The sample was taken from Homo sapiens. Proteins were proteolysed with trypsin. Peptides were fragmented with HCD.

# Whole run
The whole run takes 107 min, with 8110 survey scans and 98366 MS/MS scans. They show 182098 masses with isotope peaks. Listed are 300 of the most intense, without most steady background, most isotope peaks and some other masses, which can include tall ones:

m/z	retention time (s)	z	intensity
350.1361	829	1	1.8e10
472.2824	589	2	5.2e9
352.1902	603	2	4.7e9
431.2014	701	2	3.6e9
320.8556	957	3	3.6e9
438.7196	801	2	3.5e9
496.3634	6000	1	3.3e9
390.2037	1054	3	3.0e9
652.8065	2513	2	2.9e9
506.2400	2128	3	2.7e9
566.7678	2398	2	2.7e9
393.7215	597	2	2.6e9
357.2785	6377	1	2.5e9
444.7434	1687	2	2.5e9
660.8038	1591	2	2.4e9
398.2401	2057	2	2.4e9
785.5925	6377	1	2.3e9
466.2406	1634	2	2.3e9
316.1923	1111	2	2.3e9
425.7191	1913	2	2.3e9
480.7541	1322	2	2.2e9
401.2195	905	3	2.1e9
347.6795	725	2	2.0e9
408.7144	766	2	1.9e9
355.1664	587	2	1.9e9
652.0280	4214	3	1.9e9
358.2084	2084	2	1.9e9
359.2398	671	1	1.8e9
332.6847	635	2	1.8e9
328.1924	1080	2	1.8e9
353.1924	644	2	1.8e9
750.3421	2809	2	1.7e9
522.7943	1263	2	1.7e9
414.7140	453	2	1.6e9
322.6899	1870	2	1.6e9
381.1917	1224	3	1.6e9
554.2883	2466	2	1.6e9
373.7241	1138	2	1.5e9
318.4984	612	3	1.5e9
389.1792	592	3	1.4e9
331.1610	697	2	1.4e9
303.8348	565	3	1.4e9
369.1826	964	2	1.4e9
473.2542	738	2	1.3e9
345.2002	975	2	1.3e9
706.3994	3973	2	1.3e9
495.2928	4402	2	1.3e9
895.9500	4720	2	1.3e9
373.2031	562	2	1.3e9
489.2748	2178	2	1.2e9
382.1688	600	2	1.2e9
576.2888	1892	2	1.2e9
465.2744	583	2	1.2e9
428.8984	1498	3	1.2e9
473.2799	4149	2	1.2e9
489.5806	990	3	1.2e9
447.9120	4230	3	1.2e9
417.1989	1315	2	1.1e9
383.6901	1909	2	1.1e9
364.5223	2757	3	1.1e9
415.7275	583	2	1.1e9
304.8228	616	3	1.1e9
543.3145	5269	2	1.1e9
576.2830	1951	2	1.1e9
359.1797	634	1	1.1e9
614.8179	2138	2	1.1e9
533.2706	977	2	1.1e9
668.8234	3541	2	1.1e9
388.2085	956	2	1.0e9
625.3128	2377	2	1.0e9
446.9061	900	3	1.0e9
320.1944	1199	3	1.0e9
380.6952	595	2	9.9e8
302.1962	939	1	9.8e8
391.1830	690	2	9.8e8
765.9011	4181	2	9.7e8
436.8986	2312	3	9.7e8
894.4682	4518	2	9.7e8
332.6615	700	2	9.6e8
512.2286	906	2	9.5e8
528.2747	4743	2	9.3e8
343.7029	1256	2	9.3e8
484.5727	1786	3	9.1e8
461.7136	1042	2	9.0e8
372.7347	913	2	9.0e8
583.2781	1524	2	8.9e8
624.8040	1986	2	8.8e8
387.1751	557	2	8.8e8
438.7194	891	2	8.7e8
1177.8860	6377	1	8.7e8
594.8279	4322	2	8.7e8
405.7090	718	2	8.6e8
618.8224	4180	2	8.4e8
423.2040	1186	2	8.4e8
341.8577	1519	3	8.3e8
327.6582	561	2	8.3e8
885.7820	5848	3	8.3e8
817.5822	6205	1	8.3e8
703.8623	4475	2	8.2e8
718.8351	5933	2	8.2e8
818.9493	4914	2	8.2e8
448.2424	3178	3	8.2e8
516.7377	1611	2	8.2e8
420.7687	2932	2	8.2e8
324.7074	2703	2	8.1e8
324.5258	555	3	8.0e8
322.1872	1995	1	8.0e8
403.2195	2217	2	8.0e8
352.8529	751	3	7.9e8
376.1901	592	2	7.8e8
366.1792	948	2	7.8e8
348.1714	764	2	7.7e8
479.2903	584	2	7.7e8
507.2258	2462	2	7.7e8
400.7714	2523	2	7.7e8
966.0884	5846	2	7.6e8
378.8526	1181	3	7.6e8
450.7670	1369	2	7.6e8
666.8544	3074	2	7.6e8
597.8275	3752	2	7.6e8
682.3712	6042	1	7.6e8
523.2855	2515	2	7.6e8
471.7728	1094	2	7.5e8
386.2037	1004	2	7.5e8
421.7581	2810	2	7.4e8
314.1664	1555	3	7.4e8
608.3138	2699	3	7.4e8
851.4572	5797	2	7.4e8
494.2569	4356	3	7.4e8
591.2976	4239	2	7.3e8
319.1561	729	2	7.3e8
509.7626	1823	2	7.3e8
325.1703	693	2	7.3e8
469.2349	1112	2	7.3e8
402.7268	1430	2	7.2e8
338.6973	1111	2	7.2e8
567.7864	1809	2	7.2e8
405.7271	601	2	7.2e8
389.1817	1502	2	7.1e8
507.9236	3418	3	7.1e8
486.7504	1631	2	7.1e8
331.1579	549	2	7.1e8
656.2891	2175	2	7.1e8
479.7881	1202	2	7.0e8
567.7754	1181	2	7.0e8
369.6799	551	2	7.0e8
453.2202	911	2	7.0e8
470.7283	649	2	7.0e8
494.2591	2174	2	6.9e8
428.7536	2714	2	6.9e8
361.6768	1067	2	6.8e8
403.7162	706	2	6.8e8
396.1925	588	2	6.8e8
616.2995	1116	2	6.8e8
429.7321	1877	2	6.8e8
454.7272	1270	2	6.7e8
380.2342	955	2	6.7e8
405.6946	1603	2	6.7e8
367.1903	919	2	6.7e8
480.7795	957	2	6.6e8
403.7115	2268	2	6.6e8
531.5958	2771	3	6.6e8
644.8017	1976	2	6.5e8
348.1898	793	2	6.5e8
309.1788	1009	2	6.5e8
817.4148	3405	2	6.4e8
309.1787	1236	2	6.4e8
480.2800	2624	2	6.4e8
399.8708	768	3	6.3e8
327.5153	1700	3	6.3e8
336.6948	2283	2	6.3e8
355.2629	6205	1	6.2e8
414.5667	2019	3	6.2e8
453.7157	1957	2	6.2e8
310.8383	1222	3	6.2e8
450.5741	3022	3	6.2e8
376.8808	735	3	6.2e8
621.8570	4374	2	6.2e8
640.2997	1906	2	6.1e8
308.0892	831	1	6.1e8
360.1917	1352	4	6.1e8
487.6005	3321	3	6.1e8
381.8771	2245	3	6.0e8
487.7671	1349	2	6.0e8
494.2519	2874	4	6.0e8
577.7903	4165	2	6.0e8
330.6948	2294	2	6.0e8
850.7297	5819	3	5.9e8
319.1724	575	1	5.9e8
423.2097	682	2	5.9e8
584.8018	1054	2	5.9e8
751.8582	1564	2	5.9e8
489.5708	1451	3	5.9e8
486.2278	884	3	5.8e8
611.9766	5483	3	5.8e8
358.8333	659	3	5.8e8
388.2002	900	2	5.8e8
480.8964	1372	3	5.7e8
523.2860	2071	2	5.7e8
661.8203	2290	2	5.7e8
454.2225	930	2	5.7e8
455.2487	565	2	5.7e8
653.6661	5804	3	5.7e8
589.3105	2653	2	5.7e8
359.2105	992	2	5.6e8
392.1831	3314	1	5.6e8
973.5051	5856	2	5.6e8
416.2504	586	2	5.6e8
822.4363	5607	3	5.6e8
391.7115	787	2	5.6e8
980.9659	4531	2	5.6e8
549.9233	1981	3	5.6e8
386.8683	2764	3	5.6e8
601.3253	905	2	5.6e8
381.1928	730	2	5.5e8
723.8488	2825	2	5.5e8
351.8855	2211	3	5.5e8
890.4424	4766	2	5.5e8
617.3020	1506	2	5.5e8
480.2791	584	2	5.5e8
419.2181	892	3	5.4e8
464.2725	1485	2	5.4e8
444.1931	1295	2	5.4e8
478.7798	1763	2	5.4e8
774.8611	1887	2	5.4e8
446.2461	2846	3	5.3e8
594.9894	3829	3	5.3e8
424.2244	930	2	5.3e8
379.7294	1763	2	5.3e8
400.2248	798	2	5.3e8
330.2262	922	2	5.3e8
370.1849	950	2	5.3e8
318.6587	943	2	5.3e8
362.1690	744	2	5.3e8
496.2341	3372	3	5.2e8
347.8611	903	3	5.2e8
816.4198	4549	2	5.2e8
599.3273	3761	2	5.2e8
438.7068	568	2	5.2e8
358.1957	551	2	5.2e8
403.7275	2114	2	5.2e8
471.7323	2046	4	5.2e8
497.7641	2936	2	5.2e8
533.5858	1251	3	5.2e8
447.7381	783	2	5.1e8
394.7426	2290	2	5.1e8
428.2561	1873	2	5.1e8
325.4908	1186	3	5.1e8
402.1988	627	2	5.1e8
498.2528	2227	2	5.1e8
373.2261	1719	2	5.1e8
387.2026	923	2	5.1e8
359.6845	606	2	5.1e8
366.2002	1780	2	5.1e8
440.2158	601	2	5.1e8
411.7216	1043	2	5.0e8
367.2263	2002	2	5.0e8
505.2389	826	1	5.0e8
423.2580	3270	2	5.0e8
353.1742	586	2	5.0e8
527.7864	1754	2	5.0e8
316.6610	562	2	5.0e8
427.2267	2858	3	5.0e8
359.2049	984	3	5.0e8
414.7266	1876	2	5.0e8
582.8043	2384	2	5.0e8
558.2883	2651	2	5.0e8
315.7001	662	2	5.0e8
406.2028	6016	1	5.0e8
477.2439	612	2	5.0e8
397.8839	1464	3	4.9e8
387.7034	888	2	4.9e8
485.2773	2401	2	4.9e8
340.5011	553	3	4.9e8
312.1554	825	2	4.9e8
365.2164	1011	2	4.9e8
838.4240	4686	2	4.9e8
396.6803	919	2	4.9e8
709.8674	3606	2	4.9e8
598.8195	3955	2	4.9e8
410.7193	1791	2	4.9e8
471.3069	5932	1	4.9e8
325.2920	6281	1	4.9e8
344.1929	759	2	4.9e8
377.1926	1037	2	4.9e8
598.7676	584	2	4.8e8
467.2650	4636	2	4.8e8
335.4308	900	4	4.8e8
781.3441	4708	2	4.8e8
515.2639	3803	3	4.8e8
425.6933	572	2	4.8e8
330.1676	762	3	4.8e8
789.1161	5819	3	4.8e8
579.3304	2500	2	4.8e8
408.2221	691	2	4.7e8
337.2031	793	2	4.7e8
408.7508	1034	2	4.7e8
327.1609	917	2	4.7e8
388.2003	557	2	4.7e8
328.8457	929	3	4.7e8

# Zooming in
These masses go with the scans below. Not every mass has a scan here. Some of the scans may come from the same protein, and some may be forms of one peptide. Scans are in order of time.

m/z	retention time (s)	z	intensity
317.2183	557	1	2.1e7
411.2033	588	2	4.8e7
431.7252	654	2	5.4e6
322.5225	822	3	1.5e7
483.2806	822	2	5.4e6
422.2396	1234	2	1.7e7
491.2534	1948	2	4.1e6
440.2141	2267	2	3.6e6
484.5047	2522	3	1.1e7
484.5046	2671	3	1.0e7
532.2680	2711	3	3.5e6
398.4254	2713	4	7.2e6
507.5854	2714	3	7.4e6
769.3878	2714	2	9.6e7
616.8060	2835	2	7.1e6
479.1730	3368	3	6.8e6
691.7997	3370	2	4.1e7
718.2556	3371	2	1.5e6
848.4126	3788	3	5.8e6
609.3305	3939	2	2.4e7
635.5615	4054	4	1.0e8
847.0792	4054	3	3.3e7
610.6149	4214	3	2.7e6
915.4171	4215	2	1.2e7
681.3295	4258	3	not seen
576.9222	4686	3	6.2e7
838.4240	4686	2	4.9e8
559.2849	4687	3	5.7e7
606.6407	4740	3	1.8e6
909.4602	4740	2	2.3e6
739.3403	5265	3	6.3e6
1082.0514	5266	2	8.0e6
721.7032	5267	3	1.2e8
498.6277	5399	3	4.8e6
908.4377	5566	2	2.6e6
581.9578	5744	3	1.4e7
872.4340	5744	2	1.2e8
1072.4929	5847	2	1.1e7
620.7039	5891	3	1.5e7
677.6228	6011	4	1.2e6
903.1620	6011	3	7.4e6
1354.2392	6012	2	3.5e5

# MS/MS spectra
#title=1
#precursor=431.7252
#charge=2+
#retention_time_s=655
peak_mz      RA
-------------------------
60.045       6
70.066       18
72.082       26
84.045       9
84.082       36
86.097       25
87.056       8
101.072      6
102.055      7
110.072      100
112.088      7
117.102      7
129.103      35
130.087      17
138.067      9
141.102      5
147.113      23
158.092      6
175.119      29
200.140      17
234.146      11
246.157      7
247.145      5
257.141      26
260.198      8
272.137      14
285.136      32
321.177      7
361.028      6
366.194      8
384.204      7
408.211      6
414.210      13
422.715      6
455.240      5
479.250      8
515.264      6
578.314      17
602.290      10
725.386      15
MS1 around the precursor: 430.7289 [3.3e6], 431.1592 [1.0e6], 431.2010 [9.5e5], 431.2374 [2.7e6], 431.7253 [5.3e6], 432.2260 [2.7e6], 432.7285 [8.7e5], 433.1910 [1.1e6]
Fragment ions: 147.113 (y1); 234.146 (y2); 321.177 (y3); 408.211 (y4); 479.250 (y5); 578.314 (y6); 725.386 (y7); 285.136 (b2); 384.204 (b3); 455.240 (b4); 129.103 (y1-H2O); 130.087 (y1-NH3); 366.194 (b3-H2O); 257.141 (a2); 247.145 (FV internal); 60.045 (imm. S); 72.082 (imm. V); 84.082 (imm. K-NH3); 110.072 (imm. H)
Top candidate: HFVASSSK
Confidence: secure, 99%

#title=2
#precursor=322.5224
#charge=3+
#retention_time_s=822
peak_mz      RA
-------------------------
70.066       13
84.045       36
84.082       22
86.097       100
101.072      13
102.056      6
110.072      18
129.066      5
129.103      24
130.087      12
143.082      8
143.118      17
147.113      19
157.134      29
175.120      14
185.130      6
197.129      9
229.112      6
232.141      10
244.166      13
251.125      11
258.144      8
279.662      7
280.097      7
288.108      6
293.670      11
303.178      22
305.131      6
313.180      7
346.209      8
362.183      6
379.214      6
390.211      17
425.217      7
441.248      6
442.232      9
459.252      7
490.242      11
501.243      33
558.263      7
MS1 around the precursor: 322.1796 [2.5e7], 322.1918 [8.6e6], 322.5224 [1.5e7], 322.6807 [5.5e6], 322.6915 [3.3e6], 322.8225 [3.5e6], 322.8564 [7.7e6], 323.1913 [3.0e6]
Fragment ions: 147.113 (y1); 346.209 (y3); 379.214 (b3); 129.103 (y1-H2O); 130.087 (y1-NH3); 258.144 (y2-NH3); 362.183 (b3-NH3); 490.242 (b4-NH3); 101.072 (a1); 441.248 (QIAQ internal); 84.045 (imm. Q-NH3); 84.082 (imm. K-NH3); 86.097 (imm. L/I); 110.072 (imm. H)
Top candidate: QIHQIAQK
Confidence: probable, 90%

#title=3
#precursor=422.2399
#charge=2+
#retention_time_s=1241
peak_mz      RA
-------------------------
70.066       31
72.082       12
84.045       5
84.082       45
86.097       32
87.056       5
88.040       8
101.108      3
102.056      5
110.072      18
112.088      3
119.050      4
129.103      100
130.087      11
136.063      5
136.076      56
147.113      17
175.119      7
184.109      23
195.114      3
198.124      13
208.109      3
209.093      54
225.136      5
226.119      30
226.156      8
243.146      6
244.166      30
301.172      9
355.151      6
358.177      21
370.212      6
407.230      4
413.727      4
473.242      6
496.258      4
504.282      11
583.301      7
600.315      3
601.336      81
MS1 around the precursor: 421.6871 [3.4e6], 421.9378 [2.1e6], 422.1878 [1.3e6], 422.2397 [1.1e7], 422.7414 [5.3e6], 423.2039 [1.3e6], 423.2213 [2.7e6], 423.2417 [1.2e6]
Fragment ions: 147.113 (y1); 244.166 (y2); 407.230 (y3); 504.282 (y4); 601.336 (y5); 301.172 (y5++); 243.146 (b2); 600.315 (b5); 129.103 (y1-H2O); 130.087 (y1-NH3); 226.156 (y2-H2O); 225.136 (b2-H2O); 226.119 (b2-NH3); 87.056 (a1); 413.727 (p-NH3++); 195.114 (PP internal); 358.177 (PPY internal); 70.066 (imm. P); 84.082 (imm. K-NH3); 101.108 (imm. K); 136.076 (imm. Y)
Top candidate: NKPPYPK
Confidence: secure, 99%

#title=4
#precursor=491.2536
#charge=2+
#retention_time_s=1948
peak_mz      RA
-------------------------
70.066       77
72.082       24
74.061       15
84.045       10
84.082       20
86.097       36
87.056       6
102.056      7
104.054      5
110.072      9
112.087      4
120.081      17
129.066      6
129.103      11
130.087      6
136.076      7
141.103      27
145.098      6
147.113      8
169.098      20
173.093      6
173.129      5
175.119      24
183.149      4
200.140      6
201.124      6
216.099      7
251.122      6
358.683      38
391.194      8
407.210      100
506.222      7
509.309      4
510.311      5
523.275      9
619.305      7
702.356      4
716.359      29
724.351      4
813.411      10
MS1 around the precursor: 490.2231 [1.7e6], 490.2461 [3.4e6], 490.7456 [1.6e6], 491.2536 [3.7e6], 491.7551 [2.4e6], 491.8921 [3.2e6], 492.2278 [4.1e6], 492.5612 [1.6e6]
Fragment ions: 175.119 (y1); 391.194 (y3); 506.222 (y4); 619.305 (y5); 716.359 (y6); 358.683 (y6++); 813.411 (y7); 407.210 (y7++); 169.098 (b2); 141.103 (a2); 70.066 (imm. P); 74.061 (imm. T); 86.097 (imm. L/I); 112.087 (imm. R-NH3)
Top candidate: PAPPLDTDR
Confidence: secure, 99%

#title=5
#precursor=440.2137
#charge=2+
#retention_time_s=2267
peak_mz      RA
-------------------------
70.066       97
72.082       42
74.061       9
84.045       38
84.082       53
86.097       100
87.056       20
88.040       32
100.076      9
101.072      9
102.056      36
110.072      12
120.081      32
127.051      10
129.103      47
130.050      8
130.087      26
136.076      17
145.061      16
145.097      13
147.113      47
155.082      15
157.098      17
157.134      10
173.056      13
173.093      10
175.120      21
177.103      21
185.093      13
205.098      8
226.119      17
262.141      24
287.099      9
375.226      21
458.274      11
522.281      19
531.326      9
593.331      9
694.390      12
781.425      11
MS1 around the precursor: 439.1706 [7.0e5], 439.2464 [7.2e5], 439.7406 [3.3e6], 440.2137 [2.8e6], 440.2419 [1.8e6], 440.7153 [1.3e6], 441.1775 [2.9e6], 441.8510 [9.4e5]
Fragment ions: 147.113 (y1); 262.141 (y2); 375.226 (y3); 593.331 (y5); 173.056 (b2); 287.099 (b3); 129.103 (y1-H2O); 130.087 (y1-NH3); 88.040 (a1); 145.061 (a2); 84.082 (imm. K-NH3); 86.097 (imm. L/I); 87.056 (imm. N); 120.081 (imm. F)
Top candidate: DGNAFLDK
Confidence: secure, 99%

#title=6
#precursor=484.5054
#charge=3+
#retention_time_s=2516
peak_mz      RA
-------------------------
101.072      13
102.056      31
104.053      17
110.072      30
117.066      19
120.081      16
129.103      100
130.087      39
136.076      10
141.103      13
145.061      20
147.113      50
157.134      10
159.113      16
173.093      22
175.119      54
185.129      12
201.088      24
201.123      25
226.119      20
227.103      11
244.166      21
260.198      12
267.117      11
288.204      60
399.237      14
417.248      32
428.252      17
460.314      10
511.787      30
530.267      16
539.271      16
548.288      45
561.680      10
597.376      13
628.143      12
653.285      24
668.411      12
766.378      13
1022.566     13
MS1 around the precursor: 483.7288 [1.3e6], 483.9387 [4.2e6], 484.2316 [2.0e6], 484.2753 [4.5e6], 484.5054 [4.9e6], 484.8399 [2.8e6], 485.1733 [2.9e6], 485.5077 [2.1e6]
Fragment ions: 175.119 (y1); 288.204 (y2); 417.248 (y3); 548.288 (y4); 145.061 (b2); 628.143 (b6); 399.237 (y3-H2O); 226.119 (b3-H2O); 117.066 (a2); 102.056 (imm. E); 104.053 (imm. M)
Top candidate: GSVSDEEM[+15.9949]MELR and an iron(III) ion in place of three protons (+52.911 Da), position not fixed by the fragments
Confidence: probable, 90%

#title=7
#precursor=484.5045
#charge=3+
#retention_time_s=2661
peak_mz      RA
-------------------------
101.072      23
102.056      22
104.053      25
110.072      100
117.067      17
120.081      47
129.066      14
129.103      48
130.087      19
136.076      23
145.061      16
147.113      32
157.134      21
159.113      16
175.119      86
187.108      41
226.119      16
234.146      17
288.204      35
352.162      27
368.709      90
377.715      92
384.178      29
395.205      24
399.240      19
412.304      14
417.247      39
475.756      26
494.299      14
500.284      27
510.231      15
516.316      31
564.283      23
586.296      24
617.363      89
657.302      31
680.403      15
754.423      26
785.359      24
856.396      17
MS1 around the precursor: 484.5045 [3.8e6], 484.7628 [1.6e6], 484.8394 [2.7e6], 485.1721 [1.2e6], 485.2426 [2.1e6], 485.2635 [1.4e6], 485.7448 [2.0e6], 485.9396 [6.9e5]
Fragment ions: 175.119 (y1); 288.204 (y2); 417.247 (y3); 564.283 (y4); 145.061 (b2); 399.240 (y3-H2O); 500.284 (y4-CH4SO); 226.119 (b3-H2O); 117.067 (a2); 102.056 (imm. E); 104.053 (imm. M)
Top candidate: GSVSDEEMM[+15.9949]ELR + an iron(III) ion in place of three protons (+52.911 Da) (site open)
Confidence: uncertain, 40%
Alternatives: something else - uncertain, 60%

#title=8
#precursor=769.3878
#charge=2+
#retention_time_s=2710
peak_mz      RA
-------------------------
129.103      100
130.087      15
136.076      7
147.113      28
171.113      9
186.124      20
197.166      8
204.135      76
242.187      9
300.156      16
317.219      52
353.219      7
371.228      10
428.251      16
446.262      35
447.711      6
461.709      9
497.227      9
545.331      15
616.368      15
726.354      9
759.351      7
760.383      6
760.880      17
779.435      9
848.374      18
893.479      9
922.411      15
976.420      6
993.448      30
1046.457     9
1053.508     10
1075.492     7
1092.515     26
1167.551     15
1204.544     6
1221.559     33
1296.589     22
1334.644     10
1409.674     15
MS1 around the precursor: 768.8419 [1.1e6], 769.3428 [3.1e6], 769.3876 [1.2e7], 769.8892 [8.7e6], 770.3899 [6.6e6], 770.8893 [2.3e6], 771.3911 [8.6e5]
Fragment ions: 147.113 (y1); 204.135 (y2); 317.219 (y3); 446.262 (y4); 545.331 (y5); 616.368 (y6); 779.435 (y7); 893.479 (y8); 1053.508 (y9); 1167.551 (y10); 1296.589 (y11); 1409.674 (y12); 242.187 (b2); 371.228 (b3); 759.351 (b6); 922.411 (b7); 461.709 (b7++); 993.448 (b8); 497.227 (b8++); 1092.515 (b9); 1221.559 (b10); 1334.644 (b11); 129.103 (y1-H2O); 130.087 (y1-NH3); 186.124 (y2-H2O); 428.251 (y4-H2O); 353.219 (b3-H2O); 976.420 (b8-NH3); 1075.492 (b9-NH3); 1204.544 (b10-NH3); 760.383 (p-H2O++); 760.880 (p-NH3++); 171.113 (AV internal); 300.156 (AVE internal); 136.076 (imm. Y)
Top candidate: KLENC[+57.0215]NYAVELGK
Confidence: probable, 85%
Alternatives: KIENC[+57.0215]NYAVELGK - outside chance, 15%
The I/L forms fit the peaks equally well.

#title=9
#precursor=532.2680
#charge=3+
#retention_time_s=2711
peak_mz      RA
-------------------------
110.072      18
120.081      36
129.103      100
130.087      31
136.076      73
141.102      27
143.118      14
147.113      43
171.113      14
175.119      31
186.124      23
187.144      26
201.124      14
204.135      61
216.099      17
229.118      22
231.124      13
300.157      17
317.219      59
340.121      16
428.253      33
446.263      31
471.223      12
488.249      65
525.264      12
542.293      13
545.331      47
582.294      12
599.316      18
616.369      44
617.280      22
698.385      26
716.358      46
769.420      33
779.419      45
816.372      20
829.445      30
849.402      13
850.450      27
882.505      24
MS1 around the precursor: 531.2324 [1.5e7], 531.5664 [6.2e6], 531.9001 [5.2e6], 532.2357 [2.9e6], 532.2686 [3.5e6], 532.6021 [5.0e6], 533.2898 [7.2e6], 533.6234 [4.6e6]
Fragment ions: 147.113 (y1); 204.135 (y2); 317.219 (y3); 446.263 (y4); 545.331 (y5); 616.369 (y6); 428.253 (b3); 542.293 (b4); 816.372 (b6); 129.103 (y1-H2O); 130.087 (y1-NH3); 186.124 (y2-H2O); 525.264 (b4-NH3); 143.118 (AV-CO internal); 171.113 (AV internal); 201.124 (VE-CO internal); 229.118 (VE internal); 300.157 (LE[+57.0215] internal); 136.076 (imm. Y)
Top candidate: KLE[+57.0215]NC[+57.0215]NYAVELGK
Confidence: uncertain, 45%
Alternatives: [+57.0215]-KIENC[+57.0215]NYAVELGK - outside chance, 30%; something else - outside chance, 25%

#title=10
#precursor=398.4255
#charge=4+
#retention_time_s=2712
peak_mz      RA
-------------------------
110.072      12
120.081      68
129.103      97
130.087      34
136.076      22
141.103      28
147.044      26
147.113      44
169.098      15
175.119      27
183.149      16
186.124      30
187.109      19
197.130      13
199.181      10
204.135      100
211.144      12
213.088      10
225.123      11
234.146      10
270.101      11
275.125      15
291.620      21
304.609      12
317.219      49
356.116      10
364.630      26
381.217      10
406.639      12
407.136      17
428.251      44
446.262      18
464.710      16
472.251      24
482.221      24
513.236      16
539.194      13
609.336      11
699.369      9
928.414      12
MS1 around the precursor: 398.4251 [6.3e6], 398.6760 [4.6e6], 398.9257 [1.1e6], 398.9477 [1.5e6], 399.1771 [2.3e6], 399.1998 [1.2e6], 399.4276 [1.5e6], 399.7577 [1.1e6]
Fragment ions: 147.113 (y1); 204.135 (y2); 317.219 (y3); 446.262 (y4); 129.103 (y1-H2O); 130.087 (y1-NH3); 186.124 (y2-H2O); 187.109 (y2-NH3); 428.251 (y4-H2O); 381.217 (y7-H2O++); 136.076 (imm. Y)
Top candidate: KLENC[+57.0215]NYAVELGK + an iron(III) ion in place of three protons (+52.911 Da) (site open)
Confidence: uncertain, 40%
Alternatives: something else - uncertain, 60%

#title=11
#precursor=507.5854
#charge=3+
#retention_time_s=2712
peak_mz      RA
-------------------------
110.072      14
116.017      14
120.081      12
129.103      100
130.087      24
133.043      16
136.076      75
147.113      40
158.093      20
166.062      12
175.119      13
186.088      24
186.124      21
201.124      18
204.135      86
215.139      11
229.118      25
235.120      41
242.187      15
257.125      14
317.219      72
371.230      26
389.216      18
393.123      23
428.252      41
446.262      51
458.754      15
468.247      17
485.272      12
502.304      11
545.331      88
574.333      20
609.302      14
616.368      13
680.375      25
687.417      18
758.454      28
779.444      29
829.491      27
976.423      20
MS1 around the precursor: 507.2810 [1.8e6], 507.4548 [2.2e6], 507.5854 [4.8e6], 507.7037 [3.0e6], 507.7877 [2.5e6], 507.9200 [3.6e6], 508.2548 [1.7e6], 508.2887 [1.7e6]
Compared with scan 8, the neutral mass is about 17.03 Da lighter. Shared peaks include scan 8's b2, b3, y1, y2, y3, y4, y5 and y6. Moved by the same mass: scan 8's b8 to 976.423.
Fragment ions: 147.113 (y1); 204.135 (y2); 317.219 (y3); 446.262 (y4); 545.331 (y5); 616.368 (y6); 242.187 (b2); 371.230 (b3); 485.272 (b4); 976.423 (b8); 129.103 (y1-H2O); 130.087 (y1-NH3); 186.124 (y2-H2O); 428.252 (y4-H2O); 468.247 (b4-NH3); 201.124 (VE-CO internal); 229.118 (VE internal); 133.043 (imm. C(cam)); 136.076 (imm. Y)
Top candidate: KLENC[+57.0215]N[-17.0265]YAVELGK
Confidence: favoured, 75%
Alternatives: something else - outside chance, 25%

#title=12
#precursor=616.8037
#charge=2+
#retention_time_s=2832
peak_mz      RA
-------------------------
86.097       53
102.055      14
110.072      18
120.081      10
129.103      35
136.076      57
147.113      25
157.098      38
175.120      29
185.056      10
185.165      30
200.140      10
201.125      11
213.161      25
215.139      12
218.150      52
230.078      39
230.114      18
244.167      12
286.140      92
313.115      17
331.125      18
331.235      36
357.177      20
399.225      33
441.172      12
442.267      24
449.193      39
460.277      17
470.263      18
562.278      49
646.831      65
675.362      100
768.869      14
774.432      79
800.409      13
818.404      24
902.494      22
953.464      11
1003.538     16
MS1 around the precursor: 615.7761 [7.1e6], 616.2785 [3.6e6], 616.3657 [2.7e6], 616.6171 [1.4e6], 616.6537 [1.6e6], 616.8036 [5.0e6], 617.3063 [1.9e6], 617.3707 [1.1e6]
Fragment ions: 175.120 (y1); 449.193 (y3); 562.278 (y4); 675.362 (y5); 774.432 (y6); 902.494 (y7); 1003.538 (y8); 230.078 (b2); 331.125 (b3); 313.115 (b3-H2O); 441.172 (b4-H2O); 442.267 (TQVL internal); 86.097 (imm. L/I)
Top candidate: N[+0.9840]NTQVLINC[+57.0215]R
Confidence: uncertain, 60%
Alternatives: NN[+0.9840]TQVLINC[+57.0215]R - outside chance, 35%
Localization is not certain.

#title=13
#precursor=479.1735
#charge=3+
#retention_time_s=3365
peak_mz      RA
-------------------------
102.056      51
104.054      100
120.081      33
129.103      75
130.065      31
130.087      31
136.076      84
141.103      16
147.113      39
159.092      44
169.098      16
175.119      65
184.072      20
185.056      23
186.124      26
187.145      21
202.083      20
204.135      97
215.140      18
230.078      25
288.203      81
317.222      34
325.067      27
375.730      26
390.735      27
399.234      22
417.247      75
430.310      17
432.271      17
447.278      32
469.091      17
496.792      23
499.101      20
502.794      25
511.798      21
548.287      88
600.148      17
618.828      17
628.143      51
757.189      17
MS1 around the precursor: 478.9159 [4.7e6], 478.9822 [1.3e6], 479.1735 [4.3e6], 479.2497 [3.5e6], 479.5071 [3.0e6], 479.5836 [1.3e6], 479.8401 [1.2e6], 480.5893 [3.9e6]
Relative to scan 6, this peptide measures about 16.00 Da lighter. Shared peaks include that scan's b6, y1, y2, y3 and y4.
Fragment ions: 175.119 (y1); 288.203 (y2); 417.247 (y3); 548.287 (y4); 499.101 (b5); 628.143 (b6); 757.189 (b7); 399.234 (y3-H2O); 600.148 (a6); 102.056 (imm. E); 104.054 (imm. M)
Top candidate: GSVSDEEMMELR + an iron(III) ion in place of three protons (+52.911 Da) (site open)
Confidence: probable, 90%

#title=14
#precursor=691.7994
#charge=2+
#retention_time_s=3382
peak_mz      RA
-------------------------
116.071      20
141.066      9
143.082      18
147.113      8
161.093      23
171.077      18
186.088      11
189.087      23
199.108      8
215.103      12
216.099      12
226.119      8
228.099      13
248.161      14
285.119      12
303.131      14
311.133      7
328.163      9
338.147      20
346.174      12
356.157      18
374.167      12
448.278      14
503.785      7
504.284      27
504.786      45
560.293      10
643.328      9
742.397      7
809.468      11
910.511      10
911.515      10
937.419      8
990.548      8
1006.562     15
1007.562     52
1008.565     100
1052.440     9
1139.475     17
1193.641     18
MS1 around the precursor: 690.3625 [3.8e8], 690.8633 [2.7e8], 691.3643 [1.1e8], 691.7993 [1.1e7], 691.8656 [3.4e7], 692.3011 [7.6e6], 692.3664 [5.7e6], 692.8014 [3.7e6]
Fragment ions: 937.419 (y7); 1052.440 (y8); 1139.475 (y9); 226.119 (b3-H2O)
Top candidate: GSVSDEEMMELR
Confidence: probable, 90%
Likely co-fragmented peptide: STGGAPTFNVTVTK, 2+, precursor 690.36. Ions: 147.113 (y1); 189.087 (b2); 248.161 (y2); 303.131 (b4); 374.167 (b5); 448.278 (y4); 1006.562 (y9)

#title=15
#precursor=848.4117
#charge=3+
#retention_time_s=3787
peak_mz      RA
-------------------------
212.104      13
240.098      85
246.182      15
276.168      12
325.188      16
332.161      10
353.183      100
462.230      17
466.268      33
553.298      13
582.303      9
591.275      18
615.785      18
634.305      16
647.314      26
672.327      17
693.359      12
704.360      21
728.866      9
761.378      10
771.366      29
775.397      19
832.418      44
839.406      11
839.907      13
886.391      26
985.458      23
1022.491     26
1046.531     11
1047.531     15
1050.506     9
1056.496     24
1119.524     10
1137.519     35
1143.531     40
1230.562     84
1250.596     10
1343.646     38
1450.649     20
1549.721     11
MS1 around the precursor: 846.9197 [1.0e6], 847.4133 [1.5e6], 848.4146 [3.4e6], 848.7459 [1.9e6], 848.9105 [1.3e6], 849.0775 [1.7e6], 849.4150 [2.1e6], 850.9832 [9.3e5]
Fragment ions: 276.168 (y2); 462.230 (y4); 591.275 (y5); 704.360 (y6); 775.397 (y7); 832.418 (y8); 1022.491 (y9); 1137.519 (y10); 1250.596 (y11); 332.161 (b3); 582.303 (b5); 647.314 (b11++); 761.378 (b13++); 1119.524 (y10-H2O)
Top candidate: YPALHKPENQDIDW[+3.9949]GALEGETR
Confidence: probable, 90%

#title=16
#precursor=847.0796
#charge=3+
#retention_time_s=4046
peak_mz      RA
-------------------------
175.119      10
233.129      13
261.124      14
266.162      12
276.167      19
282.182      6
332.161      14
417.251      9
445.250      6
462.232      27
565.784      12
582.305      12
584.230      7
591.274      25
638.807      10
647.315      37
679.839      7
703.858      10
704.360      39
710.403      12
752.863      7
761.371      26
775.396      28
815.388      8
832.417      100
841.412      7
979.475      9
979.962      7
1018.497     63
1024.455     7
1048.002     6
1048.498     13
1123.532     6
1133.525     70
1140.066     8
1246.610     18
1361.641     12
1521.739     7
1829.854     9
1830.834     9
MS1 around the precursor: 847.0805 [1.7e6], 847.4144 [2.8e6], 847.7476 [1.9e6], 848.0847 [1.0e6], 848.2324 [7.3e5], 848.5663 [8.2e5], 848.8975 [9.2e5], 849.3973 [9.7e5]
Compared with scan 15, this peptide measures about 4.00 Da lighter. Recurring here: scan 15's b11++, b13++, y2, y4, y5, y6, y7 and y8. Shifted by that mass: scan 15's y9 to 1018.497, y10 to 1133.525, y11 to 1246.610.
Fragment ions: 175.119 (y1); 276.167 (y2); 462.232 (y4); 591.274 (y5); 704.360 (y6); 775.396 (y7); 832.417 (y8); 1018.497 (y9); 1133.525 (y10); 1246.610 (y11); 1361.641 (y12); 979.475 (y17++); 1048.002 (y18++); 1140.066 (y20++); 261.124 (b2); 332.161 (b3); 445.250 (b4); 582.305 (b5); 710.403 (b6); 647.315 (b11++); 703.858 (b12++); 1521.739 (b13); 761.371 (b13++); 815.388 (y8-NH3); 638.807 (b11-NH3++); 752.863 (b13-NH3++); 1123.532 (b20-H2O++); 233.129 (a2); 417.251 (a4); 841.412 (p-NH3+++); 266.162 (HK internal); 282.182 (PAL internal); 584.230 (PENQD internal); 1048.498 (y18++ isotope)
Top candidate: YPALHKPENQDIDWGALEGETR
Confidence: secure, 99%

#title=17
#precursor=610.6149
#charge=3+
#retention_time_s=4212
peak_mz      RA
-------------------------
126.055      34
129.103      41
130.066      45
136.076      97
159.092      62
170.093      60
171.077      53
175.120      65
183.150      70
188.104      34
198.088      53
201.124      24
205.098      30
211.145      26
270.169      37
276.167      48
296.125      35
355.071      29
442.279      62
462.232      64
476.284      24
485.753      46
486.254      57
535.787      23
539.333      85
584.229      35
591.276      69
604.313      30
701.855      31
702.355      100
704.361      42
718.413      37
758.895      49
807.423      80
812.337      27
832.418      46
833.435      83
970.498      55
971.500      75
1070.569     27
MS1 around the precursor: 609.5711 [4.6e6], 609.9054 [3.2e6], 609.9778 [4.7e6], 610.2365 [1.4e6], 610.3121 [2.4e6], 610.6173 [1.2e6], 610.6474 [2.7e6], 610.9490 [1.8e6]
Relative to scan 16, the neutral mass is about 709.39 Da lighter. The peaks in common include that scan's y1, y2, y4, y5, y6 and y8. Moved by the same mass: that scan's b13 to 812.337 (b7 here).
Fragment ions: 175.120 (y1); 276.167 (y2); 462.232 (y4); 591.276 (y5); 704.361 (y6); 832.418 (y8); 584.229 (b5); 812.337 (b7); 159.092 (imm. W)
Top candidate: PENQDIDWGALEGETR
Confidence: secure, 99%

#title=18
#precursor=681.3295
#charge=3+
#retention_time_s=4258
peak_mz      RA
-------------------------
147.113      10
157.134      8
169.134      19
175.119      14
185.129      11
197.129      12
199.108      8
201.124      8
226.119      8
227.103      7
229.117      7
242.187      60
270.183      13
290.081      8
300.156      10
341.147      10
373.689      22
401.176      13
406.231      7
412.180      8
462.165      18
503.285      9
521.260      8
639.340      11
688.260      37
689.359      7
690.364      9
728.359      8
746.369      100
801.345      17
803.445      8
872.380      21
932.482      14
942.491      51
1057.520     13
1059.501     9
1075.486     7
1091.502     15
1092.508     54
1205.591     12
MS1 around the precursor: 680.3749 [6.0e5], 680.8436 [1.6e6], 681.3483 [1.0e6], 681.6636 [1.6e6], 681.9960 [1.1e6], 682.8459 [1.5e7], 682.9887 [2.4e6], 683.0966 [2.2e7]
Fragment ions: 147.113 (y1); 406.231 (y4); 521.260 (y5); 746.369 (y7); 373.689 (y7++); 942.491 (y9); 1057.520 (y10); 462.165 (b5); 688.260 (b7); 801.345 (b8); 872.380 (b9); 728.359 (y7-H2O); 157.134 (LA-CO internal); 169.134 (PV-CO internal); 185.129 (LA internal); 197.129 (PV internal); 199.108 (PE-CO internal); 201.124 (LD-CO internal); 226.119 (PQ internal); 227.103 (PE internal); 229.117 (LD internal); 300.156 (ALD internal); 341.147 (PQD internal); 412.180 (PQDA internal); 639.340 (PELALD internal)
Top candidate: M[+15.9949]GGEAPELALDPVPQDASTK
Confidence: secure, 99%

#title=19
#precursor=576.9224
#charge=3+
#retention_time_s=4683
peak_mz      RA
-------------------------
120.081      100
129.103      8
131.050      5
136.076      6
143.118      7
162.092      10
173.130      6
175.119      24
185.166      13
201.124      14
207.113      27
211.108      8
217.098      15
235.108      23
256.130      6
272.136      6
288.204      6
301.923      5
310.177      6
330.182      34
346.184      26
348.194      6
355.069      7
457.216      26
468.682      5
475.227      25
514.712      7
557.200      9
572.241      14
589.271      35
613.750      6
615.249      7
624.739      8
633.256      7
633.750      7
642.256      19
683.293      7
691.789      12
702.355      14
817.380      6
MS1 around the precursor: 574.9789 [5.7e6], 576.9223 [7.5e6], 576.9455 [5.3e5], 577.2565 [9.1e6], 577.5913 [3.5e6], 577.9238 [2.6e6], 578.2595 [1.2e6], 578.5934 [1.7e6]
Fragment ions: none
Top candidate: unidentified

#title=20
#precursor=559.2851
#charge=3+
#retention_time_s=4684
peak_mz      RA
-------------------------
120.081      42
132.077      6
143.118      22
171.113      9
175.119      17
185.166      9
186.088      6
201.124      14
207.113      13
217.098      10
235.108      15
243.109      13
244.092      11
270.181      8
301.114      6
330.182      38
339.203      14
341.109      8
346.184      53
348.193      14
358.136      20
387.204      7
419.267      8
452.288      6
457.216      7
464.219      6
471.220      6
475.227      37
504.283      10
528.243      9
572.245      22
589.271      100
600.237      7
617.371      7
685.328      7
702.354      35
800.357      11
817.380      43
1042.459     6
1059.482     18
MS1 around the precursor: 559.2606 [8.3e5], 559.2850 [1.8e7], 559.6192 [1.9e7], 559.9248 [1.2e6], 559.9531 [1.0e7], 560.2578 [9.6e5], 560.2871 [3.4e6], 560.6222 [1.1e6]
Fragment ions: 175.119 (y1); 346.184 (y3); 475.227 (y4); 589.271 (y5); 702.354 (y6); 817.380 (y7); 1059.482 (y10); 235.108 (b2); 348.193 (b3); 504.283 (b5); 617.371 (b6); 457.216 (y4-H2O); 572.245 (y5-NH3); 685.328 (y6-NH3); 800.357 (y7-NH3); 464.219 (y8-H2O++); 1042.459 (y10-NH3); 217.098 (b2-H2O); 330.182 (b3-H2O); 207.113 (a2); 143.118 (GI-CO internal); 171.113 (GI internal); 186.088 (GQ internal); 201.124 (SL internal); 243.109 (GGQ internal); 244.092 (QD internal); 270.181 (LVG internal); 301.114 (GQD internal); 358.136 (GGQD internal); 471.220 (QDLN internal); 120.081 (imm. F)
Top candidate: FSLVGIGGQDLNEGNR
Confidence: secure, 99%

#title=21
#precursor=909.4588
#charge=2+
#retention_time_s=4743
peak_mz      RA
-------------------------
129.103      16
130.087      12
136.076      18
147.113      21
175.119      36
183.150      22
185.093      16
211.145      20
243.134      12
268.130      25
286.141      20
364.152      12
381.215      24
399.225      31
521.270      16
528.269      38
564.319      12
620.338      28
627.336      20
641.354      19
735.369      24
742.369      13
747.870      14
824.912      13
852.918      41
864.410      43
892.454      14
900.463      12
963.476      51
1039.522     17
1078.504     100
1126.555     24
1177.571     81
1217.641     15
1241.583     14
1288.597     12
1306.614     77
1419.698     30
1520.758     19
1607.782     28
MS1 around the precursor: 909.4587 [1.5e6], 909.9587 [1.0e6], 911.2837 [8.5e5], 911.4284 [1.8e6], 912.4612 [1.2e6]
Fragment ions: 175.119 (y1); 521.270 (y5); 620.338 (y6); 735.369 (y7); 864.410 (y8); 963.476 (y9); 1078.504 (y10); 1177.571 (y11); 1306.614 (y12); 1419.698 (y13); 1520.758 (y14); 1607.782 (y15); 852.918 (y16++); 211.145 (b2); 399.225 (b4); 641.354 (b6); 1288.597 (y12-H2O); 381.215 (b4-H2O); 183.150 (a2); 900.463 (p-H2O++); 185.093 (PS internal); 243.134 (LE internal); 268.130 (PST-H2O internal); 286.141 (PST internal); 528.269 (PSTLE internal); 627.336 (PSTLEV internal)
Top candidate: IPSTLEVDVEDVTASSR
Confidence: secure, 99%

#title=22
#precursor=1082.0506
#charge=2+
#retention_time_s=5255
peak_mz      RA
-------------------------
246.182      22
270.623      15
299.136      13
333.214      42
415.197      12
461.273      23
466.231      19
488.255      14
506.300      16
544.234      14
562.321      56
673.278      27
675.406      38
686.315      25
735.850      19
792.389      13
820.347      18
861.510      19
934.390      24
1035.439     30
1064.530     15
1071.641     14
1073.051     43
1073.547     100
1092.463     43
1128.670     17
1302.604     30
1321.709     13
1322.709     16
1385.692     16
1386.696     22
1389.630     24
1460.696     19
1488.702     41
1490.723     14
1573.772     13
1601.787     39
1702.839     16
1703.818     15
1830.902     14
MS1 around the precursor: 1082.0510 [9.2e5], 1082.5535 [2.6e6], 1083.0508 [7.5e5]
Fragment ions: 246.182 (y2); 333.214 (y3); 461.273 (y4); 562.321 (y5); 675.406 (y6); 861.510 (y8); 1071.641 (y10); 1128.670 (y11); 415.197 (b3); 544.234 (b4); 673.278 (b5); 820.347 (b6); 934.390 (b7); 1035.439 (b8); 1092.463 (b9); 1302.604 (b11); 1389.630 (b12); 1488.702 (b13); 1601.787 (b14); 1702.839 (b15); 1830.902 (b16); 686.315 (b12-H2O++); 735.850 (b13-H2O++); 792.389 (b14-H2O++); 1073.051 (p-H2O++); 1073.547 (p-NH3++)
Top candidate: REEEEFNTGPLSVLTQSVK
Confidence: secure, 99%

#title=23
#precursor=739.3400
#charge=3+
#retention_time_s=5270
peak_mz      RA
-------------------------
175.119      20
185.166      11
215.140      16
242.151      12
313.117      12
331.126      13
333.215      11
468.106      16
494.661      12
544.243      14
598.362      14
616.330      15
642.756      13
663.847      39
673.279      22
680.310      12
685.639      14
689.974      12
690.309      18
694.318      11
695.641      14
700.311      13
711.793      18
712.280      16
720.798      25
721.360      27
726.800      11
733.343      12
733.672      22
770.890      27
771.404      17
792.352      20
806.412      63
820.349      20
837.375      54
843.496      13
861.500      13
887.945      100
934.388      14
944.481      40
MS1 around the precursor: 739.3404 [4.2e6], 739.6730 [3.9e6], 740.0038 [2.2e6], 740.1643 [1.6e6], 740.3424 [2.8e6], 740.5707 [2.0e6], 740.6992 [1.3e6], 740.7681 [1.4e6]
Fragment ions: none
Top candidate: unidentified

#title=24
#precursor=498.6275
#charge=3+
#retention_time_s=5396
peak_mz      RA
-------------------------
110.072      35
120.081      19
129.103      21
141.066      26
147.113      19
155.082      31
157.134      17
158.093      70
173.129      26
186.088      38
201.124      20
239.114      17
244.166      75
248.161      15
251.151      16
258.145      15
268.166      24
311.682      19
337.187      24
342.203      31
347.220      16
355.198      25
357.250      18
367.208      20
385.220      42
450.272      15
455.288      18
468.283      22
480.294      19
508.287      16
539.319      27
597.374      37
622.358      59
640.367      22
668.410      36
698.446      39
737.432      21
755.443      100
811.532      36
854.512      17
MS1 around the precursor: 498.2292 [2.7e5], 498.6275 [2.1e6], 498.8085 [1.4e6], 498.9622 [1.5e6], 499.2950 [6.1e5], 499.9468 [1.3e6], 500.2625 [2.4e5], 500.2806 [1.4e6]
Fragment ions: 147.113 (y1); 248.161 (y2); 385.220 (y3); 597.374 (y5); 668.410 (y6); 755.443 (y7); 854.512 (y8); 155.082 (b2); 268.166 (b3); 355.198 (b4); 468.283 (b5); 539.319 (b6); 640.367 (b7); 129.103 (y1-H2O); 367.208 (y3-H2O); 480.294 (y4-H2O); 737.432 (y7-H2O); 337.187 (b4-H2O); 450.272 (b5-H2O); 622.358 (b7-H2O); 173.129 (IS-CO internal); 201.124 (IS internal); 239.114 (HT internal); 251.151 (LH internal); 258.145 (GIS internal); 110.072 (imm. H)
Top candidate: PGISLATVSAVLHTK
Confidence: secure, 99%

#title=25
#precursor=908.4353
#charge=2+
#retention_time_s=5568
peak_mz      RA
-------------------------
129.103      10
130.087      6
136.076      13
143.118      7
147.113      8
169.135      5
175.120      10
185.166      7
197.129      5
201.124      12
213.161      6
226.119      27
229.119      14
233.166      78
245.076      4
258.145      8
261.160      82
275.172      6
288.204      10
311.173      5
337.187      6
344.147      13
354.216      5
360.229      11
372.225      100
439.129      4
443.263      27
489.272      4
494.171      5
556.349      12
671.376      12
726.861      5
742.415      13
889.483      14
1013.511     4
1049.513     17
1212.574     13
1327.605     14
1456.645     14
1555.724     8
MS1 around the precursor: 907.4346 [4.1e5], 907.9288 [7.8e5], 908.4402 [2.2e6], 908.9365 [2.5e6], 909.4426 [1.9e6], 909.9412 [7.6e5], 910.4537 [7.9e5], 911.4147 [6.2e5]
Fragment ions: 147.113 (y1); 275.172 (y2); 372.225 (y3); 443.263 (y4); 556.349 (y5); 671.376 (y6); 742.415 (y7); 889.483 (y8); 1049.513 (y9); 1212.574 (y10); 1327.605 (y11); 1456.645 (y12); 1555.724 (y13); 261.160 (b2); 360.229 (b3); 489.272 (b4); 129.103 (y1-H2O); 130.087 (y1-NH3); 258.145 (y2-NH3); 354.216 (y3-H2O); 233.166 (a2); 185.166 (LV-CO internal); 201.124 (VE-CO internal); 213.161 (LV internal); 226.119 (PQ internal); 229.119 (VE internal); 245.076 (ED internal); 344.147 (VED internal); 439.129 (DYC[+57.0215] internal); 494.171 (C[+57.0215]FAD internal); 136.076 (imm. Y)
Top candidate: FLVEDYC[+57.0215]FADLAPQK
Confidence: secure, 99%

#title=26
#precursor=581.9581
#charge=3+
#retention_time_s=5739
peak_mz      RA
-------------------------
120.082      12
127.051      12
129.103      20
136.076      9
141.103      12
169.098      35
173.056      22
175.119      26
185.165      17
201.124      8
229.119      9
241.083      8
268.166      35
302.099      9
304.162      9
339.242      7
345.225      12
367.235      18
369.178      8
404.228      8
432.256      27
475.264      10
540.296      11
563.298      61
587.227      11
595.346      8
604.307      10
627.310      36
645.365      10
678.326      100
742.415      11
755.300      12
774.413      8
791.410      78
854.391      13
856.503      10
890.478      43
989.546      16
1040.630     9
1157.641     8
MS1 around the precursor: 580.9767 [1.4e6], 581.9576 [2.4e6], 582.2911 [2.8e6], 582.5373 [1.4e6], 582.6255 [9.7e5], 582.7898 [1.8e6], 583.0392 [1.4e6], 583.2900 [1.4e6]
Fragment ions: 175.119 (y1); 345.225 (y3); 432.256 (y4); 563.298 (y5); 678.326 (y6); 791.410 (y7); 890.478 (y8); 989.546 (y9); 1157.641 (y11); 173.056 (b2); 302.099 (b3); 587.227 (b6); 854.391 (b9); 141.103 (PA-CO internal); 169.098 (PA internal); 201.124 (ID-CO internal); 229.119 (ID internal); 268.166 (VPA internal); 367.235 (VPAV internal); 595.346 (PAVVID internal)
Top candidate: GDEEGVPAVVIDMSGLR
Confidence: secure, 99%
Likely co-fragmented peptide: RLTLEELLAVEAGATR, 3+, precursor 581.33. Ions: 404.228 (y4); 475.264 (y5); 604.307 (y6); 742.415 (b6); 774.413 (y8)

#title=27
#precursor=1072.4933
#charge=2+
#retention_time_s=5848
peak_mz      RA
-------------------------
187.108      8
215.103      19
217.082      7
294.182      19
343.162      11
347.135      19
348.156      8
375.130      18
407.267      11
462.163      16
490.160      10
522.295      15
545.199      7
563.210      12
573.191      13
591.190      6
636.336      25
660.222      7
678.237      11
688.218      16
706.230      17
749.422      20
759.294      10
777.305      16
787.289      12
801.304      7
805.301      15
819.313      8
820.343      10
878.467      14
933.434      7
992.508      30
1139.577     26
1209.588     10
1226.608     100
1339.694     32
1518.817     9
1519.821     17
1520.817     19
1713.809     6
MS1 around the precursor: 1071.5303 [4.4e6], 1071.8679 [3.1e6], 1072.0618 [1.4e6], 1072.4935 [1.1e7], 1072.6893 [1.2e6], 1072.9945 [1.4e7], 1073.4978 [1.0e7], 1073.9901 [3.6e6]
Fragment ions: 294.182 (y2); 407.267 (y3); 522.295 (y4); 636.336 (y5); 749.422 (y6); 878.467 (y7); 992.508 (y8); 1139.577 (y9); 1226.608 (y10); 1339.694 (y11); 1713.809 (y15); 215.103 (b2); 805.301 (b8); 1209.588 (y10-NH3); 787.289 (b8-H2O); 187.108 (a2); 777.305 (a8); 217.082 (DT internal); 343.162 (LND internal); 375.130 (GN[-17.0265]GY internal)
Top candidate: VDTDGN[-17.0265]GYISFNELNDLFK
Confidence: favoured, 70%
Alternatives: something else - outside chance, 30%

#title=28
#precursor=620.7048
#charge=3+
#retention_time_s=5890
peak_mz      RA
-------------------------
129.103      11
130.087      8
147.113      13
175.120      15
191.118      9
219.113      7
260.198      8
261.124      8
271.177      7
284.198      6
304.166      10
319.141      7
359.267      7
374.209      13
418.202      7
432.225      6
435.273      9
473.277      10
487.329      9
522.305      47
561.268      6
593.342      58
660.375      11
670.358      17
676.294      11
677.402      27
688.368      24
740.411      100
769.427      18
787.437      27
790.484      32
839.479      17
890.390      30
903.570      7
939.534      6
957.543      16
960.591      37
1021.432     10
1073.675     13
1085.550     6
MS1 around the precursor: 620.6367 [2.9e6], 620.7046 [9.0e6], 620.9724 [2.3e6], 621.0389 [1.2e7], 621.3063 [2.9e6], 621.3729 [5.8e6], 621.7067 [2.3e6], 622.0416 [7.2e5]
Fragment ions: 147.113 (y1); 260.198 (y2); 359.267 (y3); 487.329 (y4); 677.402 (y5); 790.484 (y6); 903.570 (y7); 960.591 (y8); 1073.675 (y9); 688.368 (b6); 787.437 (b7); 957.543 (b9); 129.103 (y1-H2O); 130.087 (y1-NH3); 660.375 (y5-NH3); 670.358 (b6-H2O); 769.427 (b7-H2O); 939.534 (b9-H2O); 261.124 (PY internal); 284.198 (LGL internal); 304.166 (LW[+3.9949] internal); 319.141 (W[+3.9949]Q internal); 374.209 (PYL internal); 432.225 (LW[+3.9949]Q internal); 473.277 (PYLV internal)
Top candidate: EGKPYLVLGLLW[+3.9949]QVIK
Confidence: probable, 90%

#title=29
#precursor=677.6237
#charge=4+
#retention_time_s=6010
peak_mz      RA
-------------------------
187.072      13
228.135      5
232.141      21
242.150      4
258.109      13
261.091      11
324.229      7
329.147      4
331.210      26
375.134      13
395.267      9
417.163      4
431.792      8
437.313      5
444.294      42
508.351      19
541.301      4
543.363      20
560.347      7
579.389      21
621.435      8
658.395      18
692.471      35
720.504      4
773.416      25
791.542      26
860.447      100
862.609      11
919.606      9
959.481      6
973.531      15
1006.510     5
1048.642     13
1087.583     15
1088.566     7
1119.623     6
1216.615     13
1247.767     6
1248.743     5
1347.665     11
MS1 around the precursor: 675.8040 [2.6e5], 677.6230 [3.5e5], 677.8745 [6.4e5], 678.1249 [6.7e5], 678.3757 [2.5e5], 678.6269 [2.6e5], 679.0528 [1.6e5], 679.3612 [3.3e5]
Fragment ions: 232.141 (y2); 331.210 (y3); 444.294 (y4); 543.363 (y5); 658.395 (y6); 773.416 (y7); 860.447 (y8); 973.531 (y9); 1087.583 (y10); 1216.615 (y11); 1347.665 (y12); 395.267 (b4); 508.351 (b5); 579.389 (b6); 692.471 (b7); 791.542 (b8); 919.606 (b10); 1048.642 (b11); 187.072 (GE internal); 228.135 (NI internal); 242.150 (AGI internal); 258.109 (AGE internal); 261.091 (ME internal); 324.229 (PIL internal); 329.147 (AGEA internal); 375.134 (MEN internal); 417.163 (SDDV internal); 437.313 (PILL internal); 621.435 (PILLAL internal)
Top candidate: APILLALVAGEAAGIMENISDDVIVGR
Confidence: secure, 99%

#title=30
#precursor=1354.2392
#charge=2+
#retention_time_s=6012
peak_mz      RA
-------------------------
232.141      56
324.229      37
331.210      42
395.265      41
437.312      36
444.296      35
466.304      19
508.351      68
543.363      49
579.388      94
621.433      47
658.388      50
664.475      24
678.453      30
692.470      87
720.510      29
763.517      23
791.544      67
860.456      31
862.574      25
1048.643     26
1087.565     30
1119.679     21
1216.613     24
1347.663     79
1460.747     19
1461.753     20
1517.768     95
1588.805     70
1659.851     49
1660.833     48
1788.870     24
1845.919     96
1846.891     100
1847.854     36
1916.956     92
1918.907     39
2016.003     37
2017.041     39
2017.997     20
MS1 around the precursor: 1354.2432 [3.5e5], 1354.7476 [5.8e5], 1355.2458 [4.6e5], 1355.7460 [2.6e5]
The same neutral mass as scan 29, at another charge and at about the same time. Shared peaks include scan 29's y3, y4, y5, y6, y8, y10, y11 and y12.
Fragment ions: 232.141 (y2); 331.210 (y3); 444.296 (y4); 543.363 (y5); 658.388 (y6); 860.456 (y8); 1087.565 (y10); 1216.613 (y11); 1347.663 (y12); 1460.747 (y13); 1517.768 (y14); 1588.805 (y15); 1659.851 (y16); 1788.870 (y17); 1845.919 (y18); 1916.956 (y19); 2016.003 (y20); 395.265 (b4); 508.351 (b5); 579.388 (b6); 692.470 (b7); 791.544 (b8); 862.574 (b9); 1048.643 (b11); 1119.679 (b12); 664.475 (a7); 324.229 (PIL internal); 437.312 (PILL internal); 621.433 (PILLAL internal); 1461.753 (y13 isotope)
Top candidate: APILLALVAGEAAGIMENISDDVIVGR
Confidence: secure, 99%

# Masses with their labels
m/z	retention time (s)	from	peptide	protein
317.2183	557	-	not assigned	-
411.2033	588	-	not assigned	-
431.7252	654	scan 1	HFVASSSK	NKRF
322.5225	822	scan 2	QIHQIAQK	NKRF
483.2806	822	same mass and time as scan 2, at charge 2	QIHQIAQK	NKRF
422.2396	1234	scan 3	NKPPYPK	LCP1 (or a close relative)
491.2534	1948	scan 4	PAPPLDTDR	POLD2
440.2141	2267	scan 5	DGNAFLDK	INTS9
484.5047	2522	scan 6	GSVSDEEM[+15.9949]MELR and an iron(III) ion in place of three protons (+52.911 Da), position not fixed by the fragments	LCP1
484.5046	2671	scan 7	GSVSDEEMM[+15.9949]ELR + an iron(III) ion in place of three protons (+52.911 Da) (site open) (only a guess)	LCP1, if the peptide is right
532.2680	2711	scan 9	KLE[+57.0215]NC[+57.0215]NYAVELGK (only a guess)	LCP1 (or a close relative), if the peptide is right
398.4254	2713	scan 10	KLENC[+57.0215]NYAVELGK plus an iron(III) ion in place of three protons (+52.911 Da), site not determined (only a guess)	LCP1 (or a close relative), if the peptide is right
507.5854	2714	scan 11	KLENC[+57.0215]N[-17.0265]YAVELGK (uncertain)	LCP1 (or a close relative), if the peptide is right
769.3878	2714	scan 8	KLENC[+57.0215]NYAVELGK	LCP1 (or a close relative)
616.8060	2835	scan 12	N[+0.9840]NTQVLINC[+57.0215]R (site uncertain)	SNRPD2
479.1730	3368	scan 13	GSVSDEEMMELR plus an iron(III) ion in place of three protons (+52.911 Da), site not determined	LCP1
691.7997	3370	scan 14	GSVSDEEMMELR	LCP1
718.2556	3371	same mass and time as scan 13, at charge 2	GSVSDEEMMELR, carrying an iron(III) ion in place of three protons (+52.911 Da) at an undetermined site	LCP1
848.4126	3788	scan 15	YPALHKPENQDIDW[+3.9949]GALEGETR	LCP1
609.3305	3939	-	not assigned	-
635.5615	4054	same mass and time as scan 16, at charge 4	YPALHKPENQDIDWGALEGETR	LCP1
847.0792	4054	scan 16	YPALHKPENQDIDWGALEGETR	LCP1
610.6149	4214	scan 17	PENQDIDWGALEGETR	LCP1
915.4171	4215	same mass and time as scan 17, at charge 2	PENQDIDWGALEGETR	LCP1
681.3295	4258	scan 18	M[+15.9949]GGEAPELALDPVPQDASTK	BAX
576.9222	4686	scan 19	not assigned	-
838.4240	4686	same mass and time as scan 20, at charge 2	FSLVGIGGQDLNEGNR	LCP1
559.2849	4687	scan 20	FSLVGIGGQDLNEGNR	LCP1
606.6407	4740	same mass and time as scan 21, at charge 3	IPSTLEVDVEDVTASSR	THEMIS2
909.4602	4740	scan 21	IPSTLEVDVEDVTASSR	THEMIS2
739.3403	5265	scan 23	not assigned	-
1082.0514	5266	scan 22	REEEEFNTGPLSVLTQSVK	SNRPD2
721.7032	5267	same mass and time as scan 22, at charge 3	REEEEFNTGPLSVLTQSVK	SNRPD2
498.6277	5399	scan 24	PGISLATVSAVLHTK	INTS9
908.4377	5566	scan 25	FLVEDYC[+57.0215]FADLAPQK	POLD2
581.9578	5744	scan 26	GDEEGVPAVVIDMSGLR	LCP1
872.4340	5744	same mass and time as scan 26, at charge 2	GDEEGVPAVVIDMSGLR	LCP1
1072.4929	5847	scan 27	VDTDGN[-17.0265]GYISFNELNDLFK (uncertain)	LCP1, if the peptide is right
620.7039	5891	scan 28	EGKPYLVLGLLW[+3.9949]QVIK	LCP1
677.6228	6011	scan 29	APILLALVAGEAAGIMENISDDVIVGR	KDM1A
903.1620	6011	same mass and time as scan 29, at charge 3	APILLALVAGEAAGIMENISDDVIVGR	KDM1A
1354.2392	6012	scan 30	APILLALVAGEAAGIMENISDDVIVGR	KDM1A

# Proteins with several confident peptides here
- Scans 1 and 2: 2 peptides of NF-kappa-B-repressing factor (NKRF, O15226). These scans cover residues 61-68 and 635-642 of its 690 residues.
- Scans 3, 6, 8, 13, 14, 15, 16, 17, 20, 26 and 28: 8 peptides of Plastin-2 (LCP1, P13796). These scans cover residues 4-15, 218-233, 310-326, 374-395, 443-449, 456-468 and 473-488 of its 627 residues. 2 of the peptides could also come from a close relative. Scans 7, 9, 10, 11 and 27 may belong here too.
- Scans 4 and 25: 2 peptides of DNA polymerase delta subunit 2 (POLD2, P49005). These scans cover residues 171-194 of its 469 residues.
- Scans 5 and 24: 2 peptides of Integrator complex subunit 9 (INTS9, Q9NV88). These scans cover residues 59-66 and 533-547 of its 658 residues.
- Scans 12 and 22: 2 peptides of Small nuclear ribonucleoprotein Sm D2 (SNRPD2, P62316). These scans cover residues 19-47 of its 118 residues.